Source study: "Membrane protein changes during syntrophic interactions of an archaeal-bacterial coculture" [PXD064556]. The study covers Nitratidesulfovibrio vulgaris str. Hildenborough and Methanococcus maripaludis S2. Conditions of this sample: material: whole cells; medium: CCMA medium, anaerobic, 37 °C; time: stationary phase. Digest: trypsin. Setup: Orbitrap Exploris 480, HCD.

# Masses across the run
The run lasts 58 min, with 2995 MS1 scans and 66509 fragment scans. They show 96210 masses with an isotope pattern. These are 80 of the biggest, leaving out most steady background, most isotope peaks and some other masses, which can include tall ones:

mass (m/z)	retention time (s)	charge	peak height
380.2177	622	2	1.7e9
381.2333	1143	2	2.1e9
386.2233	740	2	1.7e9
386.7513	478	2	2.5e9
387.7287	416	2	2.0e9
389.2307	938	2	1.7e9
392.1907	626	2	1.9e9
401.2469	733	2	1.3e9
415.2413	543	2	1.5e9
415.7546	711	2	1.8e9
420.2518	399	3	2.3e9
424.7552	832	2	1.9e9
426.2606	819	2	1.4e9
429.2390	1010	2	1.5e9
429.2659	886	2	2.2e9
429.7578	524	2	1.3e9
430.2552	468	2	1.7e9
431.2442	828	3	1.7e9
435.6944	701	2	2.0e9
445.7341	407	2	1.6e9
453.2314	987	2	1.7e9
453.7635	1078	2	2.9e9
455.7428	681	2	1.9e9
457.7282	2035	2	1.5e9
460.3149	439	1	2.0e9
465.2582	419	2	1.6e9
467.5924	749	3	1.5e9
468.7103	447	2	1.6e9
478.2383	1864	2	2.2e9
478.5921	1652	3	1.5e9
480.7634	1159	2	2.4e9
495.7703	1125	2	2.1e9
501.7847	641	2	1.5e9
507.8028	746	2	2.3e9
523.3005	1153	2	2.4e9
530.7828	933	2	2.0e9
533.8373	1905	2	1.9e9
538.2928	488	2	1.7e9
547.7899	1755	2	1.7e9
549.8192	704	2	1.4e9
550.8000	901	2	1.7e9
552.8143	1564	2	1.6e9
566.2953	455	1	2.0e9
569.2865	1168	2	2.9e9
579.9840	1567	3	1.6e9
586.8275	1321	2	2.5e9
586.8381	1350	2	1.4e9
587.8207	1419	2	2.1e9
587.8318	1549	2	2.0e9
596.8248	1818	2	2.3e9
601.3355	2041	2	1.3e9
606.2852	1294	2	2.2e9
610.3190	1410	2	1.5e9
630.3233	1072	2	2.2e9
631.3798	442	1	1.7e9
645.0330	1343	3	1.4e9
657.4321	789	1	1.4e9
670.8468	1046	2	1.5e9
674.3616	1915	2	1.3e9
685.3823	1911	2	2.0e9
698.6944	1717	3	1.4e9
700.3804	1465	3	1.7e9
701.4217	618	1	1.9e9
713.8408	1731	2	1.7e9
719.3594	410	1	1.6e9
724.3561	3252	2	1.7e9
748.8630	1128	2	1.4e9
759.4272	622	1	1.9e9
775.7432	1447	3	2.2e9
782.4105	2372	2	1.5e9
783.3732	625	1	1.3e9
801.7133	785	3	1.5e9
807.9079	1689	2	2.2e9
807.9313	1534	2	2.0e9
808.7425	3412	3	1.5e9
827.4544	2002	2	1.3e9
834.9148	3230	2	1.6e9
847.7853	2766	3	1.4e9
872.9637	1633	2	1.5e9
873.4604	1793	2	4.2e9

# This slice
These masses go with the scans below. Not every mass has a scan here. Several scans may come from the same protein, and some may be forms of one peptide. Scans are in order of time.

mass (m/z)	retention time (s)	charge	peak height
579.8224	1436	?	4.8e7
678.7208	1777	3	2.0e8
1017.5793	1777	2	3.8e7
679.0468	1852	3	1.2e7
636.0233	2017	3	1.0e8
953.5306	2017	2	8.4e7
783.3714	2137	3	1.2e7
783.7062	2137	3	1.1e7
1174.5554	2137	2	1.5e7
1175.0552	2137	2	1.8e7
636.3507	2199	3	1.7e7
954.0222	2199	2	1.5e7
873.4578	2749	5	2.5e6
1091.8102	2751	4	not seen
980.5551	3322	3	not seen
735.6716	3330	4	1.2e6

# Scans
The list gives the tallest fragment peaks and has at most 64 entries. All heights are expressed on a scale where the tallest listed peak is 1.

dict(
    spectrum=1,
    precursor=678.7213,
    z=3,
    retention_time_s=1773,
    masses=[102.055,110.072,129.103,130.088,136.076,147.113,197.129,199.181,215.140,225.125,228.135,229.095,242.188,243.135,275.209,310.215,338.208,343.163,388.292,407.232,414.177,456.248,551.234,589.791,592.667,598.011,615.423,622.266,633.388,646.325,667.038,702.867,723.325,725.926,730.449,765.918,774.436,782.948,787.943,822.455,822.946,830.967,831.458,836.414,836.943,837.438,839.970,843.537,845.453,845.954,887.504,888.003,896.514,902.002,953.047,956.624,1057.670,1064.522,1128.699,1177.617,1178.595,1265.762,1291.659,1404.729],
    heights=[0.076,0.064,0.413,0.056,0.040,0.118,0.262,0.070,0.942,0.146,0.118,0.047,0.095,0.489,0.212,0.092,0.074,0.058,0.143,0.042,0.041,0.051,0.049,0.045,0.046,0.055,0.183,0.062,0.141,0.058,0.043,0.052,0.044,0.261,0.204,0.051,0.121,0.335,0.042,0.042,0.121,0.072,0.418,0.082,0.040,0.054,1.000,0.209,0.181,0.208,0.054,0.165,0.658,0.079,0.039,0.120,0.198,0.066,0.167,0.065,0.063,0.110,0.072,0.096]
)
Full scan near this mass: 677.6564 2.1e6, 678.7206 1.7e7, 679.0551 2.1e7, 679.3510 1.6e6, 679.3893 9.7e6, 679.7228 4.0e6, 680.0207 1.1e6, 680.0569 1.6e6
Identified fragments:
- a1+, 102.06
- H immonium, 110.07
- y1-H2O+, 129.10
- y1-NH3+, 130.09
- y1+, 147.11
- a2+, 215.14
- b2-H2O+, 225.13
- int IN, 228.14
- int NN, 229.10
- int LK, 242.19
- b2+, 243.14
- y2+, 275.21
- b3-H2O+, 338.21
- int LDN, 343.16
- y3+, 388.29
- int NNGQ, 414.18
- int LLDN, 456.25
- y16+++, 598.01
- y5+, 615.42
- y11++, 633.39
- y13++, 725.93
- y6+, 730.45
- y14-NH3++, 774.44
- y14++, 782.95
- y15-H2O++, 830.97
- y15-NH3++, 831.46
- y15++, 839.97
- y7+, 843.54
- y16-H2O++, 887.50
- y16-NH3++, 888.00
- y16++, 896.51
- y17++, 953.05
- y8+, 956.62
- y9+, 1057.67
- y10+, 1128.70
- y11+, 1265.76
Match: ELINNGQHATLLDNILKK (0.99)
From: Phosphate acetyltransferase (pta, Q726S7, Nitratidesulfovibrio vulgaris)

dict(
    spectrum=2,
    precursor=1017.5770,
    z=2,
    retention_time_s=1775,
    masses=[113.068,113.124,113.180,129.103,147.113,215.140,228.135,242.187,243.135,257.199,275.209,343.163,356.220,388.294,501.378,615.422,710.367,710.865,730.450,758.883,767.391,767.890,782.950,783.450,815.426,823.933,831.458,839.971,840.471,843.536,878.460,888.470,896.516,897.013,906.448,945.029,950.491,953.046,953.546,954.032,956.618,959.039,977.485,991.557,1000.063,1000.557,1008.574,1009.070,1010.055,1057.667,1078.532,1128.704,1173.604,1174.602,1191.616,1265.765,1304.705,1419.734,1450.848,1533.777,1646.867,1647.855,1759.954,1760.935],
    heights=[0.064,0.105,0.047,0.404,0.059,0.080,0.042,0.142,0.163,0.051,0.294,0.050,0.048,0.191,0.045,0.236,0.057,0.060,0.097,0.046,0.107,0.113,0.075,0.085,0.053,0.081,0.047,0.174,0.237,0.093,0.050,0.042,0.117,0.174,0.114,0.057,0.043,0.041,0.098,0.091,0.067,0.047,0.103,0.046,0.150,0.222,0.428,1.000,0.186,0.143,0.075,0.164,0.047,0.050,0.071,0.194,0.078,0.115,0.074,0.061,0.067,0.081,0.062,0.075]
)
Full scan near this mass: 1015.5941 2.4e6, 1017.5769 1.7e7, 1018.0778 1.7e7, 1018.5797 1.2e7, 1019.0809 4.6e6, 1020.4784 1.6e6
The same neutral mass as scan 1, at another charge and at about the same time. The peaks in common include scan 1's y8+, y9+, y10+, y11+, y14++, y15++, y16++ and y17++.
Identified fragments:
- y1-H2O+, 129.10
- y1+, 147.11
- a2+, 215.14
- int IN, 228.14
- int LK, 242.19
- b2+, 243.14
- y2-H2O+, 257.20
- y2+, 275.21
- int LDN, 343.16
- b3+, 356.22
- y3+, 388.29
- y4+, 501.38
- y5+, 615.42
- b13++, 710.37
- b13++ iso1, 710.87
- y6+, 730.45
- b14-NH3++, 758.88
- b14++, 767.39
- b14++ iso1, 767.89
- y14++, 782.95
- y14++ iso1, 783.45
- b15-NH3++, 815.43
- b15++, 823.93
- y15-NH3++, 831.46
- y15++, 839.97
- y15++ iso1, 840.47
- y7+, 843.54
- y16++, 896.52
- y16++ iso1, 897.01
- b8+, 906.45
- y17++, 953.05
- y8+, 956.62
- b9+, 977.49
- p-H2O++, 1008.57
- p-NH3++, 1009.07
- y9+, 1057.67
- b10+, 1078.53
- y10+, 1128.70
- b11-H2O+, 1173.60
- b11-NH3+, 1174.60
- b11+, 1191.62
- y11+, 1265.77
- b12+, 1304.71
- b13+, 1419.73
- y13+, 1450.85
- b14+, 1533.78
- b15+, 1646.87
- b16+, 1759.95
Match: ELINNGQHATLLDNILKK (0.99)
From: Phosphate acetyltransferase (pta, Q726S7, Nitratidesulfovibrio vulgaris)

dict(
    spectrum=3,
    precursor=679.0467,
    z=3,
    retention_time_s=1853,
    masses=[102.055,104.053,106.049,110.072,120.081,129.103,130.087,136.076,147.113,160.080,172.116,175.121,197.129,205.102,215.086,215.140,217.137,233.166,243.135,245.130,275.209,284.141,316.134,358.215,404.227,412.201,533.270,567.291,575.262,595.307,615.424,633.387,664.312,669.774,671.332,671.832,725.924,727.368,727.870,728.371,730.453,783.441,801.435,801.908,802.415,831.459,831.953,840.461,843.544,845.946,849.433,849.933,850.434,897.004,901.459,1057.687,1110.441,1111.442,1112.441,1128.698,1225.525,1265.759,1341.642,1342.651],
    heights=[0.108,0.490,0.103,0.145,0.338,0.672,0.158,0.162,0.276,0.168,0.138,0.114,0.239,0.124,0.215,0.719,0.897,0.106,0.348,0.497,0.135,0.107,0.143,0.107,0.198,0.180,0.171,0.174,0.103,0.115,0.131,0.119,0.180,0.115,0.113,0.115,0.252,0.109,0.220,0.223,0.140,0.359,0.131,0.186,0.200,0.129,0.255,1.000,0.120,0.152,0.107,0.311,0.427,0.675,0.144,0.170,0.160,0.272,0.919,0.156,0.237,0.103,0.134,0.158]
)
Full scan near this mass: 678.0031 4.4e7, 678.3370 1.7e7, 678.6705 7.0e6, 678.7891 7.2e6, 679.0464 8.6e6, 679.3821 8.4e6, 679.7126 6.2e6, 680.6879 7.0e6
Compared with scan 1, this peptide measures about 0.98 Da heavier. Shared peaks include that scan's y2+, y5+, y6+, y7+, y10+, y11+, y11++ and y13++. Shifted by that mass, divided by the ion's charge: scan 1's y14++ to 783.44, y15++ to 840.46, y16++ to 897.00.
Identified fragments:
- a1+, 102.06
- H immonium, 110.07
- y1-H2O+, 129.10
- y1-NH3+, 130.09
- y1+, 147.11
- a2+, 215.14
- b2+, 243.14
- y2+, 275.21
- y5+, 615.42
- y11++, 633.39
- y13++, 725.92
- y6+, 730.45
- y14++, 783.44
- y15-H2O++, 831.46
- y15-NH3++, 831.95
- y15++, 840.46
- y7+, 843.54
- y16++, 897.00
- y10+, 1128.70
- y11+, 1265.76
Match: ELINN(+0.98)GQHATLLDNILKK (0.98)
From: Phosphate acetyltransferase (pta, Q726S7, Nitratidesulfovibrio vulgaris)

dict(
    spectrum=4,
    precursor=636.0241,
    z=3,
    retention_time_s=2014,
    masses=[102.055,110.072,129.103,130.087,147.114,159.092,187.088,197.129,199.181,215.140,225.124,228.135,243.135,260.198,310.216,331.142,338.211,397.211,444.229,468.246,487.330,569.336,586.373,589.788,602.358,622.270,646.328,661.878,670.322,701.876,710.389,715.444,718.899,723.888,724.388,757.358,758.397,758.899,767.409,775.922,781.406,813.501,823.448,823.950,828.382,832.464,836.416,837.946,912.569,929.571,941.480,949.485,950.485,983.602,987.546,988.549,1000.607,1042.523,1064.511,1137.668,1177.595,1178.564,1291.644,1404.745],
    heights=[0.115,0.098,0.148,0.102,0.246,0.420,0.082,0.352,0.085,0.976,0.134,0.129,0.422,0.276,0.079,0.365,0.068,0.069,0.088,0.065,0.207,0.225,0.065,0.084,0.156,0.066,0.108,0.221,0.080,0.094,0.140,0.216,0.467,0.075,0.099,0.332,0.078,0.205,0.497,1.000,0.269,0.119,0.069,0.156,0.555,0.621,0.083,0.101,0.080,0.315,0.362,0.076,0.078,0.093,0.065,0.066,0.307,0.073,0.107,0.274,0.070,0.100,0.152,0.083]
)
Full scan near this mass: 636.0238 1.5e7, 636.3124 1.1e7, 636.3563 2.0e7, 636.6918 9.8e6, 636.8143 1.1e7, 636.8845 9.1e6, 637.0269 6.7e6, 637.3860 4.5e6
Relative to scan 2, the neutral mass is about 128.09 Da lighter. Shared peaks include scan 2's b2+ and y1+. Shifted by that mass: scan 2's y3+ to 260.20 (y2+ here), y5+ to 487.33 (y4+ here), y6+ to 602.36 (y5+ here), y7+ to 715.44 (y6+ here), y9+ to 929.57 (y8+ here).
Identified fragments:
- a1+, 102.06
- H immonium, 110.07
- y1-H2O+, 129.10
- y1-NH3+, 130.09
- y1+, 147.11
- a2+, 215.14
- b2-H2O+, 225.12
- int IN, 228.14
- b2+, 243.14
- y2+, 260.20
- b3-H2O+, 338.21
- y4+, 487.33
- y10++, 569.34
- y5+, 602.36
- y12++, 661.88
- y13-NH3++, 710.39
- y6+, 715.44
- y13++, 718.90
- y14-NH3++, 767.41
- y14++, 775.92
- y15-NH3++, 823.95
- y15++, 832.46
- y8+, 929.57
- y9+, 1000.61
- y10+, 1137.67
Match: ELINNGQHATLLDNILK (0.99)
From: Phosphate acetyltransferase (pta, Q726S7, Nitratidesulfovibrio vulgaris)
Likely interfering peptide: SGWLASAMASYK [z=2] - b3+ 331.14, y3+ 397.21, b4+ 444.23, y4+ 468.25, y6+ 670.32, y7+ 757.36, y9+ 941.48

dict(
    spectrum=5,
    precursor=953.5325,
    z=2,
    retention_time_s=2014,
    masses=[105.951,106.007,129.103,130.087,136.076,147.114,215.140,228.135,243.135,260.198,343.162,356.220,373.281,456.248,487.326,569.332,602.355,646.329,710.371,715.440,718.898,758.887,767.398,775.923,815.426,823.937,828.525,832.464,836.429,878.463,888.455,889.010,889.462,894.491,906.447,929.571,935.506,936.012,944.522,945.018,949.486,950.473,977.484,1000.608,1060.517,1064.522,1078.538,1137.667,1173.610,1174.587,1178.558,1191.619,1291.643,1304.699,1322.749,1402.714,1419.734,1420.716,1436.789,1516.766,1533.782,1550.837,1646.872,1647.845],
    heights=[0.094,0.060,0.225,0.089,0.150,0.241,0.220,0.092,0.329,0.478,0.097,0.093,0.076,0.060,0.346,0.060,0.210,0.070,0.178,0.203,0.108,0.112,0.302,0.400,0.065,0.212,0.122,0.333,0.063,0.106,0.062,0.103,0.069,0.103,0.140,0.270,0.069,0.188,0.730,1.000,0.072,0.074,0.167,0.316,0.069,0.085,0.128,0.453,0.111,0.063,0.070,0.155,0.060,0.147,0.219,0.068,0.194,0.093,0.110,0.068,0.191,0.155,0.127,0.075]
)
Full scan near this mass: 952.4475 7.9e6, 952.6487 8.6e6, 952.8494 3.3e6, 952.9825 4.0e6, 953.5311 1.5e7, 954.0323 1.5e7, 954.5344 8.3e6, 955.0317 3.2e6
The same neutral mass as scan 4, in a different charge state and at about the same time. Shared peaks include scan 4's y6+, y8+, y9+, y10+, y10++, y13++, y14++ and y15++.
Identified fragments:
- y1-H2O+, 129.10
- y1-NH3+, 130.09
- y1+, 147.11
- a2+, 215.14
- int IN, 228.14
- b2+, 243.14
- y2+, 260.20
- int LDN, 343.16
- b3+, 356.22
- y3+, 373.28
- int LLDN, 456.25
- y4+, 487.33
- y10++, 569.33
- y5+, 602.36
- b13++, 710.37
- y6+, 715.44
- y13++, 718.90
- b14-NH3++, 758.89
- b14++, 767.40
- y14++, 775.92
- b15-NH3++, 815.43
- b15++, 823.94
- y7+, 828.53
- y15++, 832.46
- y16++, 889.01
- b8+, 906.45
- y8+, 929.57
- p-H2O++, 944.52
- p-NH3++, 945.02
- a9+, 949.49
- b9+, 977.48
- y9+, 1000.61
- b10-H2O+, 1060.52
- b10+, 1078.54
- y10+, 1137.67
- b11-H2O+, 1173.61
- b11-NH3+, 1174.59
- b11+, 1191.62
- b12+, 1304.70
- y12+, 1322.75
- b13-NH3+, 1402.71
- b13+, 1419.73
- y13+, 1436.79
- b14+, 1533.78
- y14+, 1550.84
- b15+, 1646.87
Match: ELINNGQHATLLDNILK (0.99)
From: Phosphate acetyltransferase (pta, Q726S7, Nitratidesulfovibrio vulgaris)

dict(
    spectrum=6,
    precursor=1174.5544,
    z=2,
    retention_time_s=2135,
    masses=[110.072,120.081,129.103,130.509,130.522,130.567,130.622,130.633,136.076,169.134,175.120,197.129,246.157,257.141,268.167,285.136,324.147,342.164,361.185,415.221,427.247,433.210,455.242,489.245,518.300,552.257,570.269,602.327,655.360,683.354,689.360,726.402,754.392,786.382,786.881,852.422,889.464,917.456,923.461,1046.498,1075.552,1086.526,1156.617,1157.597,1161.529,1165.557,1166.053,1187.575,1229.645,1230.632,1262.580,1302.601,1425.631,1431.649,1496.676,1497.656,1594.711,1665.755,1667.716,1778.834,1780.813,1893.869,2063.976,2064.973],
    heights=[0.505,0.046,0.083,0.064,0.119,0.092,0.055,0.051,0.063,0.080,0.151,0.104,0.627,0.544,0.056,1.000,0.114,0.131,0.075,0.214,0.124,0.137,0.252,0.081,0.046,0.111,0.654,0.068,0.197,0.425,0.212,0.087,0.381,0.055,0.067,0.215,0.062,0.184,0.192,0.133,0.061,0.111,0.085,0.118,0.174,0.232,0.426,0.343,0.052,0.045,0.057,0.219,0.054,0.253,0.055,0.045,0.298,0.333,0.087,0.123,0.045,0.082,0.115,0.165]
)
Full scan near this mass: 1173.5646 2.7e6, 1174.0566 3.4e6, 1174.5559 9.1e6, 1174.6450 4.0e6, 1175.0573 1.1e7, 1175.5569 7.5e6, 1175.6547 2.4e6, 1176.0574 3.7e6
Identified fragments:
- H immonium, 110.07
- F immonium, 120.08
- Y immonium, 136.08
- y1+, 175.12
- y2+, 246.16
- a2+, 257.14
- b2+, 285.14
- b3-H2O+, 324.15
- y3+, 361.19
- a4+, 427.25
- int FGLD, 433.21
- b4+, 455.24
- y4+, 489.25
- b5-H2O+, 552.26
- b5+, 570.27
- y5+, 602.33
- a6+, 655.36
- b6+, 683.35
- y6+, 689.36
- a7+, 726.40
- b7+, 754.39
- y7+, 852.42
- a8+, 889.46
- b8+, 917.46
- y8+, 923.46
- b9+, 1046.50
- y9+, 1086.53
- b10+, 1161.53
- y10+, 1187.58
- b11+, 1262.58
- y11+, 1302.60
- b12+, 1425.63
- y12+, 1431.65
- b13+, 1496.68
- y13+, 1594.71
- y14+, 1665.76
- y15+, 1778.83
- y16+, 1893.87
- y18+, 2063.98
- y18+ iso1, 2064.97
Match: HFGLDIAYEDTYAYSLQDAR (0.99)
From: Phosphate acetyltransferase (pta, Q726S7, Nitratidesulfovibrio vulgaris)

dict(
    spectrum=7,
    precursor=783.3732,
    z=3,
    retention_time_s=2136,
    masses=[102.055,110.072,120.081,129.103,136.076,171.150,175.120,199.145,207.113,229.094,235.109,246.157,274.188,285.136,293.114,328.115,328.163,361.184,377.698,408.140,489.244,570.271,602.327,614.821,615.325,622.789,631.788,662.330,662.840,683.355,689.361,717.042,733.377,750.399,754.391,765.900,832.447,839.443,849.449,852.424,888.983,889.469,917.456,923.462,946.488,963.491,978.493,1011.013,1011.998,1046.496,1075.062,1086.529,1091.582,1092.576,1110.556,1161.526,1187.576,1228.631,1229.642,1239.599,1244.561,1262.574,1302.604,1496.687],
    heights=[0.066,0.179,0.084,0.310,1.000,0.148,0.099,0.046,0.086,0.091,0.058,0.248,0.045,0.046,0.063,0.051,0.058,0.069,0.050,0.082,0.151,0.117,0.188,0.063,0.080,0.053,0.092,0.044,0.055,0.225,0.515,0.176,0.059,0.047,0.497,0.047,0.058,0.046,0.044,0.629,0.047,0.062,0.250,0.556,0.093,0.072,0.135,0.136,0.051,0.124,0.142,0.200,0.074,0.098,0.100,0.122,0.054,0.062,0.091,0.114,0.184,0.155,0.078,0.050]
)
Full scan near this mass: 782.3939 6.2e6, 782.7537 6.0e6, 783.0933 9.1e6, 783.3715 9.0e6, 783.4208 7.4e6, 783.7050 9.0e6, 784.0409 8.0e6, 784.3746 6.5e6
The same neutral mass as scan 6, at another charge and at about the same time. The peaks in common include scan 6's y4+, y5+, y6+, y7+, y8+, y9+, y10+ and y11+.
Identified fragments:
- E immonium, 102.06
- H immonium, 110.07
- F immonium, 120.08
- Y immonium, 136.08
- y1+, 175.12
- int AY-CO, 207.11
- int AY, 235.11
- y2+, 246.16
- b2+, 285.14
- int YE, 293.11
- y3+, 361.18
- b7++, 377.70
- int YED, 408.14
- y4+, 489.24
- b5+, 570.27
- y5+, 602.33
- b11-H2O++, 622.79
- b11++, 631.79
- b6+, 683.36
- y6+, 689.36
- b7+, 754.39
- y7+, 852.42
- b8+, 917.46
- y8+, 923.46
- b9+, 1046.50
- y9+, 1086.53
- b10+, 1161.53
- y10+, 1187.58
- b11-H2O+, 1244.56
- b11+, 1262.57
- y11+, 1302.60
- b13+, 1496.69
Match: HFGLDIAYEDTYAYSLQDAR (0.99)
From: Phosphate acetyltransferase (pta, Q726S7, Nitratidesulfovibrio vulgaris)
Likely interfering peptide: NNVEFMVADEASLK [z=2] - b2+ 229.09, b3+ 328.16, y7+ 733.38, y8+ 832.45, y9+ 963.49, y10+ 1110.56, y11+ 1239.60

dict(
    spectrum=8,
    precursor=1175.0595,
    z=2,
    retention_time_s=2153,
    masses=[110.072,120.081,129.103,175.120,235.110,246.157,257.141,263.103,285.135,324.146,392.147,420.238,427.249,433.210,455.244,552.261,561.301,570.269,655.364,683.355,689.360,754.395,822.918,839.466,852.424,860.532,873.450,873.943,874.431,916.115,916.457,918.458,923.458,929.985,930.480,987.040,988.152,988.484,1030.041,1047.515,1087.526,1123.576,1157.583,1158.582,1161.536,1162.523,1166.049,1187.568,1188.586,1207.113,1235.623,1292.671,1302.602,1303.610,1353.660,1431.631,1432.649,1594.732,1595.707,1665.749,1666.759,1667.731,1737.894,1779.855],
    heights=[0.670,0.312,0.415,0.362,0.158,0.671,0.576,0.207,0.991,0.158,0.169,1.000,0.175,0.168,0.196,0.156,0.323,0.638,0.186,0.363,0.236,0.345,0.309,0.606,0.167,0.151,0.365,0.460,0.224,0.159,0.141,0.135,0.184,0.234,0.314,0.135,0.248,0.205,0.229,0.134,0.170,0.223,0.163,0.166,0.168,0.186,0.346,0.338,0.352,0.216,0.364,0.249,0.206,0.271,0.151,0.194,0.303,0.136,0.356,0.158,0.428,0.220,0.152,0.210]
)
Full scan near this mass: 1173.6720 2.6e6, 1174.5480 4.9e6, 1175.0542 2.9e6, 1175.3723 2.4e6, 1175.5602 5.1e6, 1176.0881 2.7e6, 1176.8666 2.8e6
Identified fragments:
- H immonium, 110.07
- F immonium, 120.08
- y1+, 175.12
- int AY, 235.11
- y2+, 246.16
- a2+, 257.14
- b2+, 285.14
- b3-H2O+, 324.15
- a4+, 427.25
- int FGLD, 433.21
- b4+, 455.24
- b5-H2O+, 552.26
- b5+, 570.27
- a6+, 655.36
- b6+, 683.36
- y6+, 689.36
- b7+, 754.40
- y7+, 852.42
- y8+, 923.46
- b10+, 1161.54
- p-NH3++, 1166.05
- y10+, 1187.57
- y11+, 1302.60
- y11+ iso1, 1303.61
- y12+, 1431.63
- y14+, 1665.75
- y14+ iso1, 1666.76
Match: HFGLDIAYEDTYAYSLQDAR as its M+1 isotope (0.99)
From: Phosphate acetyltransferase (pta, Q726S7, Nitratidesulfovibrio vulgaris)

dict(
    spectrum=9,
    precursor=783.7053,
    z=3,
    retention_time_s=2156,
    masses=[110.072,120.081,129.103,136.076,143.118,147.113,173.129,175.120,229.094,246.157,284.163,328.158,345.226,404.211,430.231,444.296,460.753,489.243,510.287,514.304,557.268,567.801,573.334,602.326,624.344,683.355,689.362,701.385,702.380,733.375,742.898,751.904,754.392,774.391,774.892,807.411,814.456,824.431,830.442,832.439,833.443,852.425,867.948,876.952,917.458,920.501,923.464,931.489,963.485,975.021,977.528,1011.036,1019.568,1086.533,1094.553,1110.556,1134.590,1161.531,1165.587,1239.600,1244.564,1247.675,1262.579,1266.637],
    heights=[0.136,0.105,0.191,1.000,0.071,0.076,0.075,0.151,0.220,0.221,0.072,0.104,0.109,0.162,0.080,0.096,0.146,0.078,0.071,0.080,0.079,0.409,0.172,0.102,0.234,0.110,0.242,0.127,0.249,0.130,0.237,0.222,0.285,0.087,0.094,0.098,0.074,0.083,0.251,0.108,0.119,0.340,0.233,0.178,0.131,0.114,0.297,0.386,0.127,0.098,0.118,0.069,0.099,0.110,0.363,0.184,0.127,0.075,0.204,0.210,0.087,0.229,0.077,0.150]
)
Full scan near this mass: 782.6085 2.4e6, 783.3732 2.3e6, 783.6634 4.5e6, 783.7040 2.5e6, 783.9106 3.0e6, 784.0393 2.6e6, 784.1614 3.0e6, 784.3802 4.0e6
Identified fragments:
- H immonium, 110.07
- F immonium, 120.08
- Y immonium, 136.08
- y1+, 175.12
- y2+, 246.16
- y4+, 489.24
- y5+, 602.33
- b6+, 683.36
- y6+, 689.36
- b7+, 754.39
- y7+, 852.43
- b8+, 917.46
- y8+, 923.46
- y9+, 1086.53
- b10+, 1161.53
- b11-H2O+, 1244.56
- b11+, 1262.58
Match: HFGLDIAYEDTYAYSLQDAR as its M+1 isotope (0.99)
From: Phosphate acetyltransferase (pta, Q726S7, Nitratidesulfovibrio vulgaris)

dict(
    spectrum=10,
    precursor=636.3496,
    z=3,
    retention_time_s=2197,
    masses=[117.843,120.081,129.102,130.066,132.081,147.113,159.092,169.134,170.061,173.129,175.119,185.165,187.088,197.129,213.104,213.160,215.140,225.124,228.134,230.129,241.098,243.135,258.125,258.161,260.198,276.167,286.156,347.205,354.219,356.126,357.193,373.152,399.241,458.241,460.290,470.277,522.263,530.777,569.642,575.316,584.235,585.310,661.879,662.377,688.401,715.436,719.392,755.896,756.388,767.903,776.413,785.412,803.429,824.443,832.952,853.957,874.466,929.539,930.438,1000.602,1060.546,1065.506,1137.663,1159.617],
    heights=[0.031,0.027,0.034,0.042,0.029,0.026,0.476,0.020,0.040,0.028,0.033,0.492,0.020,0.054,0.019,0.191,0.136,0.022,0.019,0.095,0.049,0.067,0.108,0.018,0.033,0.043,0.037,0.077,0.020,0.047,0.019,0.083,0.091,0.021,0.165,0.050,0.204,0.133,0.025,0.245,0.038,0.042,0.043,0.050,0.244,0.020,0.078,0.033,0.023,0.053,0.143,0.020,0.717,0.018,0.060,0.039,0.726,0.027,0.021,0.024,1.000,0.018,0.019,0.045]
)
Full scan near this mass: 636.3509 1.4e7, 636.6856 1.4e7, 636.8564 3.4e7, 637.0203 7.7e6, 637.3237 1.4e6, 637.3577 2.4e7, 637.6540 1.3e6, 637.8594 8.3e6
Compared with scan 4, this peptide measures about 0.98 Da heavier. The peaks in common include that scan's b2+, y1+, y2+, y6+, y9+, y10+ and y12++. Shifted by that mass, divided by the ion's charge: that scan's y13++ to 719.39, y14++ to 776.41, y15++ to 832.95.
Identified fragments:
- y1-H2O+, 129.10
- y1+, 147.11
- a2+, 215.14
- b2-H2O+, 225.12
- b2+, 243.14
- y2+, 260.20
- y12++, 661.88
- y12++ iso1, 662.38
- y6+, 715.44
- y13++, 719.39
- y14-NH3++, 767.90
- y14++, 776.41
- y15-NH3++, 824.44
- y15++, 832.95
- y9+, 1000.60
- y10+, 1137.66
Match: ELINN(+0.98)GQHATLLDNILK (0.85) / another sequence or form (0.15)
From: Phosphate acetyltransferase (pta, Q726S7, Nitratidesulfovibrio vulgaris)

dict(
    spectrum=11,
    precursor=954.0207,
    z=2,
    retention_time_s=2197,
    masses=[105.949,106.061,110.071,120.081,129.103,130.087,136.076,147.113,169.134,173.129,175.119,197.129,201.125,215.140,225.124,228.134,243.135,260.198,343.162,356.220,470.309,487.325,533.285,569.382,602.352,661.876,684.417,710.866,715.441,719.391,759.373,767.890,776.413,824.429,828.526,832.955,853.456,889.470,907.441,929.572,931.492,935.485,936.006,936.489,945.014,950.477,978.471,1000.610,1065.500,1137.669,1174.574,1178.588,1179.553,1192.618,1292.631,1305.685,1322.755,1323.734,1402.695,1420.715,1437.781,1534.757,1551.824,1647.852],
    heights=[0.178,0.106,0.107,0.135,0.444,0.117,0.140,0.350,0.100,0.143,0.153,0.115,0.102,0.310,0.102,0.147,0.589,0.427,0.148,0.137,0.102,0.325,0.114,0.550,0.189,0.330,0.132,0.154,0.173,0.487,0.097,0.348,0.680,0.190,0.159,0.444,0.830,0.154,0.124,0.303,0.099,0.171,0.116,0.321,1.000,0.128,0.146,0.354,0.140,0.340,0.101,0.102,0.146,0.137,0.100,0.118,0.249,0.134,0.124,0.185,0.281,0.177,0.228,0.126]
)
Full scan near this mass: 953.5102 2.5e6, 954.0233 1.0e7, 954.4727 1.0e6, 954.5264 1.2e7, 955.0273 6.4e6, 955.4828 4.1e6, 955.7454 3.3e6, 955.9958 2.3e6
The same neutral mass as scan 10, in a different charge state and at about the same time. Shared peaks include scan 10's y2+, y6+, y9+, y10+, y12++, y13++, y14++ and y15++.
Identified fragments:
- H immonium, 110.07
- y1-H2O+, 129.10
- y1-NH3+, 130.09
- y1+, 147.11
- a2+, 215.14
- b2-H2O+, 225.12
- int IN, 228.13
- b2+, 243.14
- y2+, 260.20
- int INN(+0.98), 343.16
- b3+, 356.22
- y4-NH3+, 470.31
- y4+, 487.33
- y5+, 602.35
- y12++, 661.88
- b13++, 710.87
- y6+, 715.44
- y13++, 719.39
- b14-NH3++, 759.37
- b14++, 767.89
- y14++, 776.41
- b15++, 824.43
- y7+, 828.53
- y15++, 832.96
- b8+, 907.44
- y8+, 929.57
- p-H2O++, 945.01
- a9+, 950.48
- b9+, 978.47
- y9+, 1000.61
- y10+, 1137.67
- b11-H2O+, 1174.57
- b11+, 1192.62
- b12+, 1305.69
- y12+, 1322.76
- b13-H2O+, 1402.70
- b13+, 1420.72
- y13+, 1437.78
- b14+, 1534.76
- y14+, 1551.82
- b15+, 1647.85
Match: ELINN(+0.98)GQHATLLDNILK (0.95)
From: Phosphate acetyltransferase (pta, Q726S7, Nitratidesulfovibrio vulgaris)

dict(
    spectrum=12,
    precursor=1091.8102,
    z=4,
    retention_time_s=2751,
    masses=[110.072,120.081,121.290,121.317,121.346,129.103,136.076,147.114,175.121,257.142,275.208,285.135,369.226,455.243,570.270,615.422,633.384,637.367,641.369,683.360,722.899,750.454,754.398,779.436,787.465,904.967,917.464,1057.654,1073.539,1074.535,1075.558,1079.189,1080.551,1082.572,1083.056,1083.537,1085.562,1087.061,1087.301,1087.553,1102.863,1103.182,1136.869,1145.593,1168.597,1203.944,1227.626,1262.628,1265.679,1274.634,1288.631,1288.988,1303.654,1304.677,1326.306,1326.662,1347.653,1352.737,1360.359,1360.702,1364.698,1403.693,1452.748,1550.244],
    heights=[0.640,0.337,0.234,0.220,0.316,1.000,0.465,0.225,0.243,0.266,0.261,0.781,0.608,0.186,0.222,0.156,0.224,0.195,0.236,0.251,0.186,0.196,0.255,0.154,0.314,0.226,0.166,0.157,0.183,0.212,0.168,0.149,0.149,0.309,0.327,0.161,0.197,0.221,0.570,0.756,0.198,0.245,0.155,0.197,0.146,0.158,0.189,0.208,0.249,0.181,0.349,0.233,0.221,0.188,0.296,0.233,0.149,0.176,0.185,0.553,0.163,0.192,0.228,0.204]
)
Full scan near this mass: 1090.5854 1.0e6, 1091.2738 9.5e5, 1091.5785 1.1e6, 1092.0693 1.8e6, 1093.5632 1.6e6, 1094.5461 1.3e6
Identified fragments:
- H immonium, 110.07
- F immonium, 120.08
- y1-H2O+, 129.10
- Y immonium, 136.08
- y1+, 147.11
- a2+, 257.14
- y2+, 275.21
- b2+, 285.14
- b4+, 455.24
- b5+, 570.27
- y5+, 615.42
- y11++, 633.38
- b6+, 683.36
- b7+, 754.40
- b8+, 917.46
- y9+, 1057.65
- p-H2O++++, 1087.30
- p-NH3++++, 1087.55
- b29+++, 1103.18
- b30+++, 1136.87
- b34+++, 1288.63
- b35+++, 1326.31
- y36+++, 1360.70
- b27++, 1550.24
Match: HFGLDIAYEDTYAYSLQDARELINN(+0.98)GQHATLLDNILKK (0.35) / HFGLDIAYEDTYAYSLQDARELINNGQHATLLDNILKK as its M+1 isotope (0.35) / HFGLDIAYEDTYAYSLQDARELIN(+0.98)NGQHATLLDNILKK (0.05) / HFGLDIAYEDTYAYSLQDARELINNGQ(+0.98)HATLLDNILKK (0.05) / another sequence or form (0.20)
From: Phosphate acetyltransferase (pta, Q726S7, Nitratidesulfovibrio vulgaris), if the peptide is right

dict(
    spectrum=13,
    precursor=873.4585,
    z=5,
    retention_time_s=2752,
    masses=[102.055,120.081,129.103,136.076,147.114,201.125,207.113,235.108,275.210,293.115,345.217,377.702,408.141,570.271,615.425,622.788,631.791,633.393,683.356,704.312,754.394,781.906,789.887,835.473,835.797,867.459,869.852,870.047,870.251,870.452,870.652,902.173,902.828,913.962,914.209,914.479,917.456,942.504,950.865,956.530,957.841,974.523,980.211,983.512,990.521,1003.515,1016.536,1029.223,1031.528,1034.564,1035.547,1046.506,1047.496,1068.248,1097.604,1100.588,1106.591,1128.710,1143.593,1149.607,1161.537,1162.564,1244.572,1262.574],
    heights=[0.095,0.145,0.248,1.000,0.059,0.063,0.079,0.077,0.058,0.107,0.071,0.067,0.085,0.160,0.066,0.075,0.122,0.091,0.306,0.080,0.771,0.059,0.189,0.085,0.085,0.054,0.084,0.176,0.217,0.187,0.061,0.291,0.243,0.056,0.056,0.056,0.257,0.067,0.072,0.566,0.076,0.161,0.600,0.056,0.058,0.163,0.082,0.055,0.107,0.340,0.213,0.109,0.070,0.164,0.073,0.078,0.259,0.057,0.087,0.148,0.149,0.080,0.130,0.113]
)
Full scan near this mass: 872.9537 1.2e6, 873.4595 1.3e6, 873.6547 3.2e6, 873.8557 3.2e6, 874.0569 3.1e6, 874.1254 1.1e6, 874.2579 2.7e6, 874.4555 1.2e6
Compared with scan 7, the neutral mass is about 2015.16 Da heavier. Shared peaks include that scan's b6+, b7+, b7++, b8+, b9+, b10+, b11+ and b11++.
Identified fragments:
- E immonium, 102.06
- F immonium, 120.08
- y1-H2O+, 129.10
- Y immonium, 136.08
- y1+, 147.11
- int SL, 201.13
- int AY-CO, 207.11
- int AY, 235.11
- y2+, 275.21
- int YE, 293.12
- b7++, 377.70
- int YED, 408.14
- b5+, 570.27
- y5+, 615.43
- b11-H2O++, 622.79
- b11++, 631.79
- y11++, 633.39
- b6+, 683.36
- b12-H2O++, 704.31
- b7+, 754.39
- y22+++, 835.47
- p-H2O^5, 869.85
- p-NH3^5, 870.05
- p-NH3^5 iso1, 870.25
- p-NH3^5 iso2, 870.45
- p-NH3^5 iso3, 870.65
- y24+++, 902.17
- b8+, 917.46
- y25+++, 956.53
- y26+++, 980.21
- y27+++, 1034.56
- b9+, 1046.51
- y28+++, 1068.25
- y29+++, 1106.59
- y10+, 1128.71
- y30+++, 1149.61
- b10+, 1161.54
- b11-H2O+, 1244.57
- b11+, 1262.57
Match: HFGLDIAYEDTYAYSLQDARELINNGQHATLLDNILKK (0.90)
From: Phosphate acetyltransferase (pta, Q726S7, Nitratidesulfovibrio vulgaris)

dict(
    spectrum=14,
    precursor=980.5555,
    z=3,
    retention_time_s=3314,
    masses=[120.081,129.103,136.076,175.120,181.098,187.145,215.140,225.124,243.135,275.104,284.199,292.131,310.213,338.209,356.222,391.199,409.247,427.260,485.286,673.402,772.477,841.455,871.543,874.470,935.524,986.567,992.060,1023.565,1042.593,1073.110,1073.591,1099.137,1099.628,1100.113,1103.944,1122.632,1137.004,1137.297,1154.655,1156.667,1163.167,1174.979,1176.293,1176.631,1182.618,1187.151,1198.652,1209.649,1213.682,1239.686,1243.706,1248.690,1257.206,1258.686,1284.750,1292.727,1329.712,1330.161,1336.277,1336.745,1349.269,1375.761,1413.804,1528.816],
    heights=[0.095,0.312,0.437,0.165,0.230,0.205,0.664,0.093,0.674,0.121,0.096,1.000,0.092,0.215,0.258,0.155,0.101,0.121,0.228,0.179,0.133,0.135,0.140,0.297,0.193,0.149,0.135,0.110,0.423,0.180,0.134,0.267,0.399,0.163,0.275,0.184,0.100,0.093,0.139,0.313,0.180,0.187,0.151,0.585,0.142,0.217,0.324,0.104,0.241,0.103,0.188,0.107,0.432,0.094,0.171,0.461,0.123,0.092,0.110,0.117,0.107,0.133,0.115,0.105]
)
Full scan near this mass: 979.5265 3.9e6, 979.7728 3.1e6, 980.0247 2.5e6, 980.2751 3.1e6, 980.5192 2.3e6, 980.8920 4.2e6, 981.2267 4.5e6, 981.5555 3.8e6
Identified fragments:
- y1+, 175.12
- a2+, 215.14
- b2-H2O+, 225.12
- b2+, 243.14
- int AVI, 284.20
- b3-H2O+, 338.21
- b3+, 356.22
- b4-H2O+, 409.25
- b4+, 427.26
- y6+, 673.40
- y7+, 772.48
- y8+, 871.54
- y17++, 935.52
- y9+, 986.57
- y18++, 992.06
- y19++, 1042.59
- y20++, 1099.14
- y10+, 1099.63
- y21-NH3++, 1154.66
- y11+, 1156.67
- y21++, 1163.17
- y22++, 1213.68
- y23-NH3++, 1248.69
- y23++, 1257.21
- y12+, 1284.75
- y24++, 1292.73
- y25++, 1349.27
- y13+, 1413.80
- y14+, 1528.82
Match: ELIASTQLTIDLLDEKGLDVVTAVINR (0.99)
From: Phosphate acetyltransferase (pta, Q726S7, Nitratidesulfovibrio vulgaris)

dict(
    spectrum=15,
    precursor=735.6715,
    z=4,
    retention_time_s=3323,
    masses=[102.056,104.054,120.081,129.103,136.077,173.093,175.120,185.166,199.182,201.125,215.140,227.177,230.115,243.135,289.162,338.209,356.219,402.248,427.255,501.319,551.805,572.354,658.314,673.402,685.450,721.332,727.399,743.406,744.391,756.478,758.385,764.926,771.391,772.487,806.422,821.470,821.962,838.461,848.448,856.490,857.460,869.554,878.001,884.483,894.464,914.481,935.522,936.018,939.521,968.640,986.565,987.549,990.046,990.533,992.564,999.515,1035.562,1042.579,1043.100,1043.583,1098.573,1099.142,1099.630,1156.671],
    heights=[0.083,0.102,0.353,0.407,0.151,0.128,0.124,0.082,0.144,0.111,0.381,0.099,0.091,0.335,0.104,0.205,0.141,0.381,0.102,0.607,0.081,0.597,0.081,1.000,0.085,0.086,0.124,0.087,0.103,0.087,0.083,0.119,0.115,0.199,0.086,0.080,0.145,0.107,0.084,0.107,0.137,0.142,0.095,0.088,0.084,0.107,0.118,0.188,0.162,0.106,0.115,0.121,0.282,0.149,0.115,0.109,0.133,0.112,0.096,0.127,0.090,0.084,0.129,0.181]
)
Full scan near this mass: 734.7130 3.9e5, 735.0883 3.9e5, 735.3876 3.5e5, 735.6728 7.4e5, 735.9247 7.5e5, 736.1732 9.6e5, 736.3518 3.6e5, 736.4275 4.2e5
The same neutral mass as scan 14, at another charge and at about the same time. Recurring here: scan 14's y1+, y6+, y9+, y10+, y11+, y17++, y19++ and y20++.
Identified fragments:
- a1+, 102.06
- int TA, 173.09
- y1+, 175.12
- int LI-CO, 199.18
- int VT, 201.13
- a2+, 215.14
- int LI, 227.18
- int TQ, 230.12
- b2+, 243.14
- y2+, 289.16
- b3-H2O+, 338.21
- b3+, 356.22
- y3+, 402.25
- b4+, 427.26
- y4+, 501.32
- y5+, 572.35
- y6+, 673.40
- b7+, 743.41
- y14++, 764.93
- y15++, 821.47
- y23+++, 838.46
- b8+, 856.49
- y16++, 878.00
- y17++, 935.52
- y17++ iso1, 936.02
- b9-H2O+, 939.52
- y9+, 986.57
- y19++, 1042.58
- y20++, 1099.14
- y10+, 1099.63
- y11+, 1156.67
Match: ELIASTQLTIDLLDEKGLDVVTAVINR (0.99)
From: Phosphate acetyltransferase (pta, Q726S7, Nitratidesulfovibrio vulgaris)

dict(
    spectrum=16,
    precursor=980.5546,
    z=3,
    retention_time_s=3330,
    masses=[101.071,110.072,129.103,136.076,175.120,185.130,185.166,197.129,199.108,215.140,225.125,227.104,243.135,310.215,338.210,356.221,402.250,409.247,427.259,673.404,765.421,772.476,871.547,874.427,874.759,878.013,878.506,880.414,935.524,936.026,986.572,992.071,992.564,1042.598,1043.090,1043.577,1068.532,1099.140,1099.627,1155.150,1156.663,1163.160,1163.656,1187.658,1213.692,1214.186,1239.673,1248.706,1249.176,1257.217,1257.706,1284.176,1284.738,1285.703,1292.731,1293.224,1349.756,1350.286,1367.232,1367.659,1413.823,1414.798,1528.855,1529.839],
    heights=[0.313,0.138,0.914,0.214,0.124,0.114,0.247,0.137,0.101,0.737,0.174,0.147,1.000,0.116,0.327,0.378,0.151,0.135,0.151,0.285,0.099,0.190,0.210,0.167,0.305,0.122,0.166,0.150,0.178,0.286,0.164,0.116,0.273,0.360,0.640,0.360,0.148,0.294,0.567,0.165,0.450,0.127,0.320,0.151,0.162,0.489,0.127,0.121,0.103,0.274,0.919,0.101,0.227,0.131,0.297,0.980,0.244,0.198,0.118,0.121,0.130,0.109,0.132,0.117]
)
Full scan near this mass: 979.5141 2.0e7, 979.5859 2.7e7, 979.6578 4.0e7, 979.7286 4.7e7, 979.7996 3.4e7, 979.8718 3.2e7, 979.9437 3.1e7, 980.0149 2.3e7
The same precursor as scan 14 and at about the same time. Recurring here: scan 14's y17++, y18++, y19++, y20++, y21++, y22++, y23++ and y24++.
Identified fragments:
- Q immonium, 101.07
- y1+, 175.12
- int IA, 185.13
- a2+, 215.14
- b2-H2O+, 225.13
- b2+, 243.14
- b3-H2O+, 338.21
- b3+, 356.22
- y3+, 402.25
- b4-H2O+, 409.25
- b4+, 427.26
- y6+, 673.40
- y7+, 772.48
- y8+, 871.55
- y16++, 878.01
- y17++, 935.52
- y17++ iso1, 936.03
- y9+, 986.57
- y18++, 992.07
- y19++, 1042.60
- y20++, 1099.14
- y11+, 1156.66
- y21++, 1163.16
- y21++ iso1, 1163.66
- y22++, 1213.69
- y23-NH3++, 1248.71
- y23++, 1257.22
- y24++, 1292.73
- y13+, 1413.82
- y14+, 1528.86
Match: ELIASTQLTIDLLDEKGLDVVTAVINR (0.99)
From: Phosphate acetyltransferase (pta, Q726S7, Nitratidesulfovibrio vulgaris)

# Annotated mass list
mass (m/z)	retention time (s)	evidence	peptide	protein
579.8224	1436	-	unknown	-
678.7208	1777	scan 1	ELINNGQHATLLDNILKK	pta
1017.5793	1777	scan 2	ELINNGQHATLLDNILKK	pta
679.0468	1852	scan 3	ELINN(+0.98)GQHATLLDNILKK	pta
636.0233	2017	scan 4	ELINNGQHATLLDNILK	pta
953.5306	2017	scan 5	ELINNGQHATLLDNILK	pta
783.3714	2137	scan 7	HFGLDIAYEDTYAYSLQDAR	pta
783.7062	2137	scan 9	HFGLDIAYEDTYAYSLQDAR as its M+1 isotope	pta
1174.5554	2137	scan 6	HFGLDIAYEDTYAYSLQDAR	pta
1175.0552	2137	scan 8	HFGLDIAYEDTYAYSLQDAR as its M+1 isotope	pta
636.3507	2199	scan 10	ELINN(+0.98)GQHATLLDNILK	pta
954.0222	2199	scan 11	ELINN(+0.98)GQHATLLDNILK	pta
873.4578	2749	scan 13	HFGLDIAYEDTYAYSLQDARELINNGQHATLLDNILKK	pta
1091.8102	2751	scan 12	HFGLDIAYEDTYAYSLQDARELINN(+0.98)GQHATLLDNILKK (only a guess)	pta, if the peptide is right
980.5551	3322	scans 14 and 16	ELIASTQLTIDLLDEKGLDVVTAVINR	pta
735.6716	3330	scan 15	ELIASTQLTIDLLDEKGLDVVTAVINR	pta

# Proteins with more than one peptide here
- Scans 1, 2, 3, 4, 5, 6, 7, 8, 9, 10, 11, 13, 14, 15 and 16: 5 peptides of Phosphate acetyltransferase (pta, Q726S7, Nitratidesulfovibrio vulgaris). These scans cover residues 59-96 and 150-176 of its 704 residues. Scan 12 may belong here too.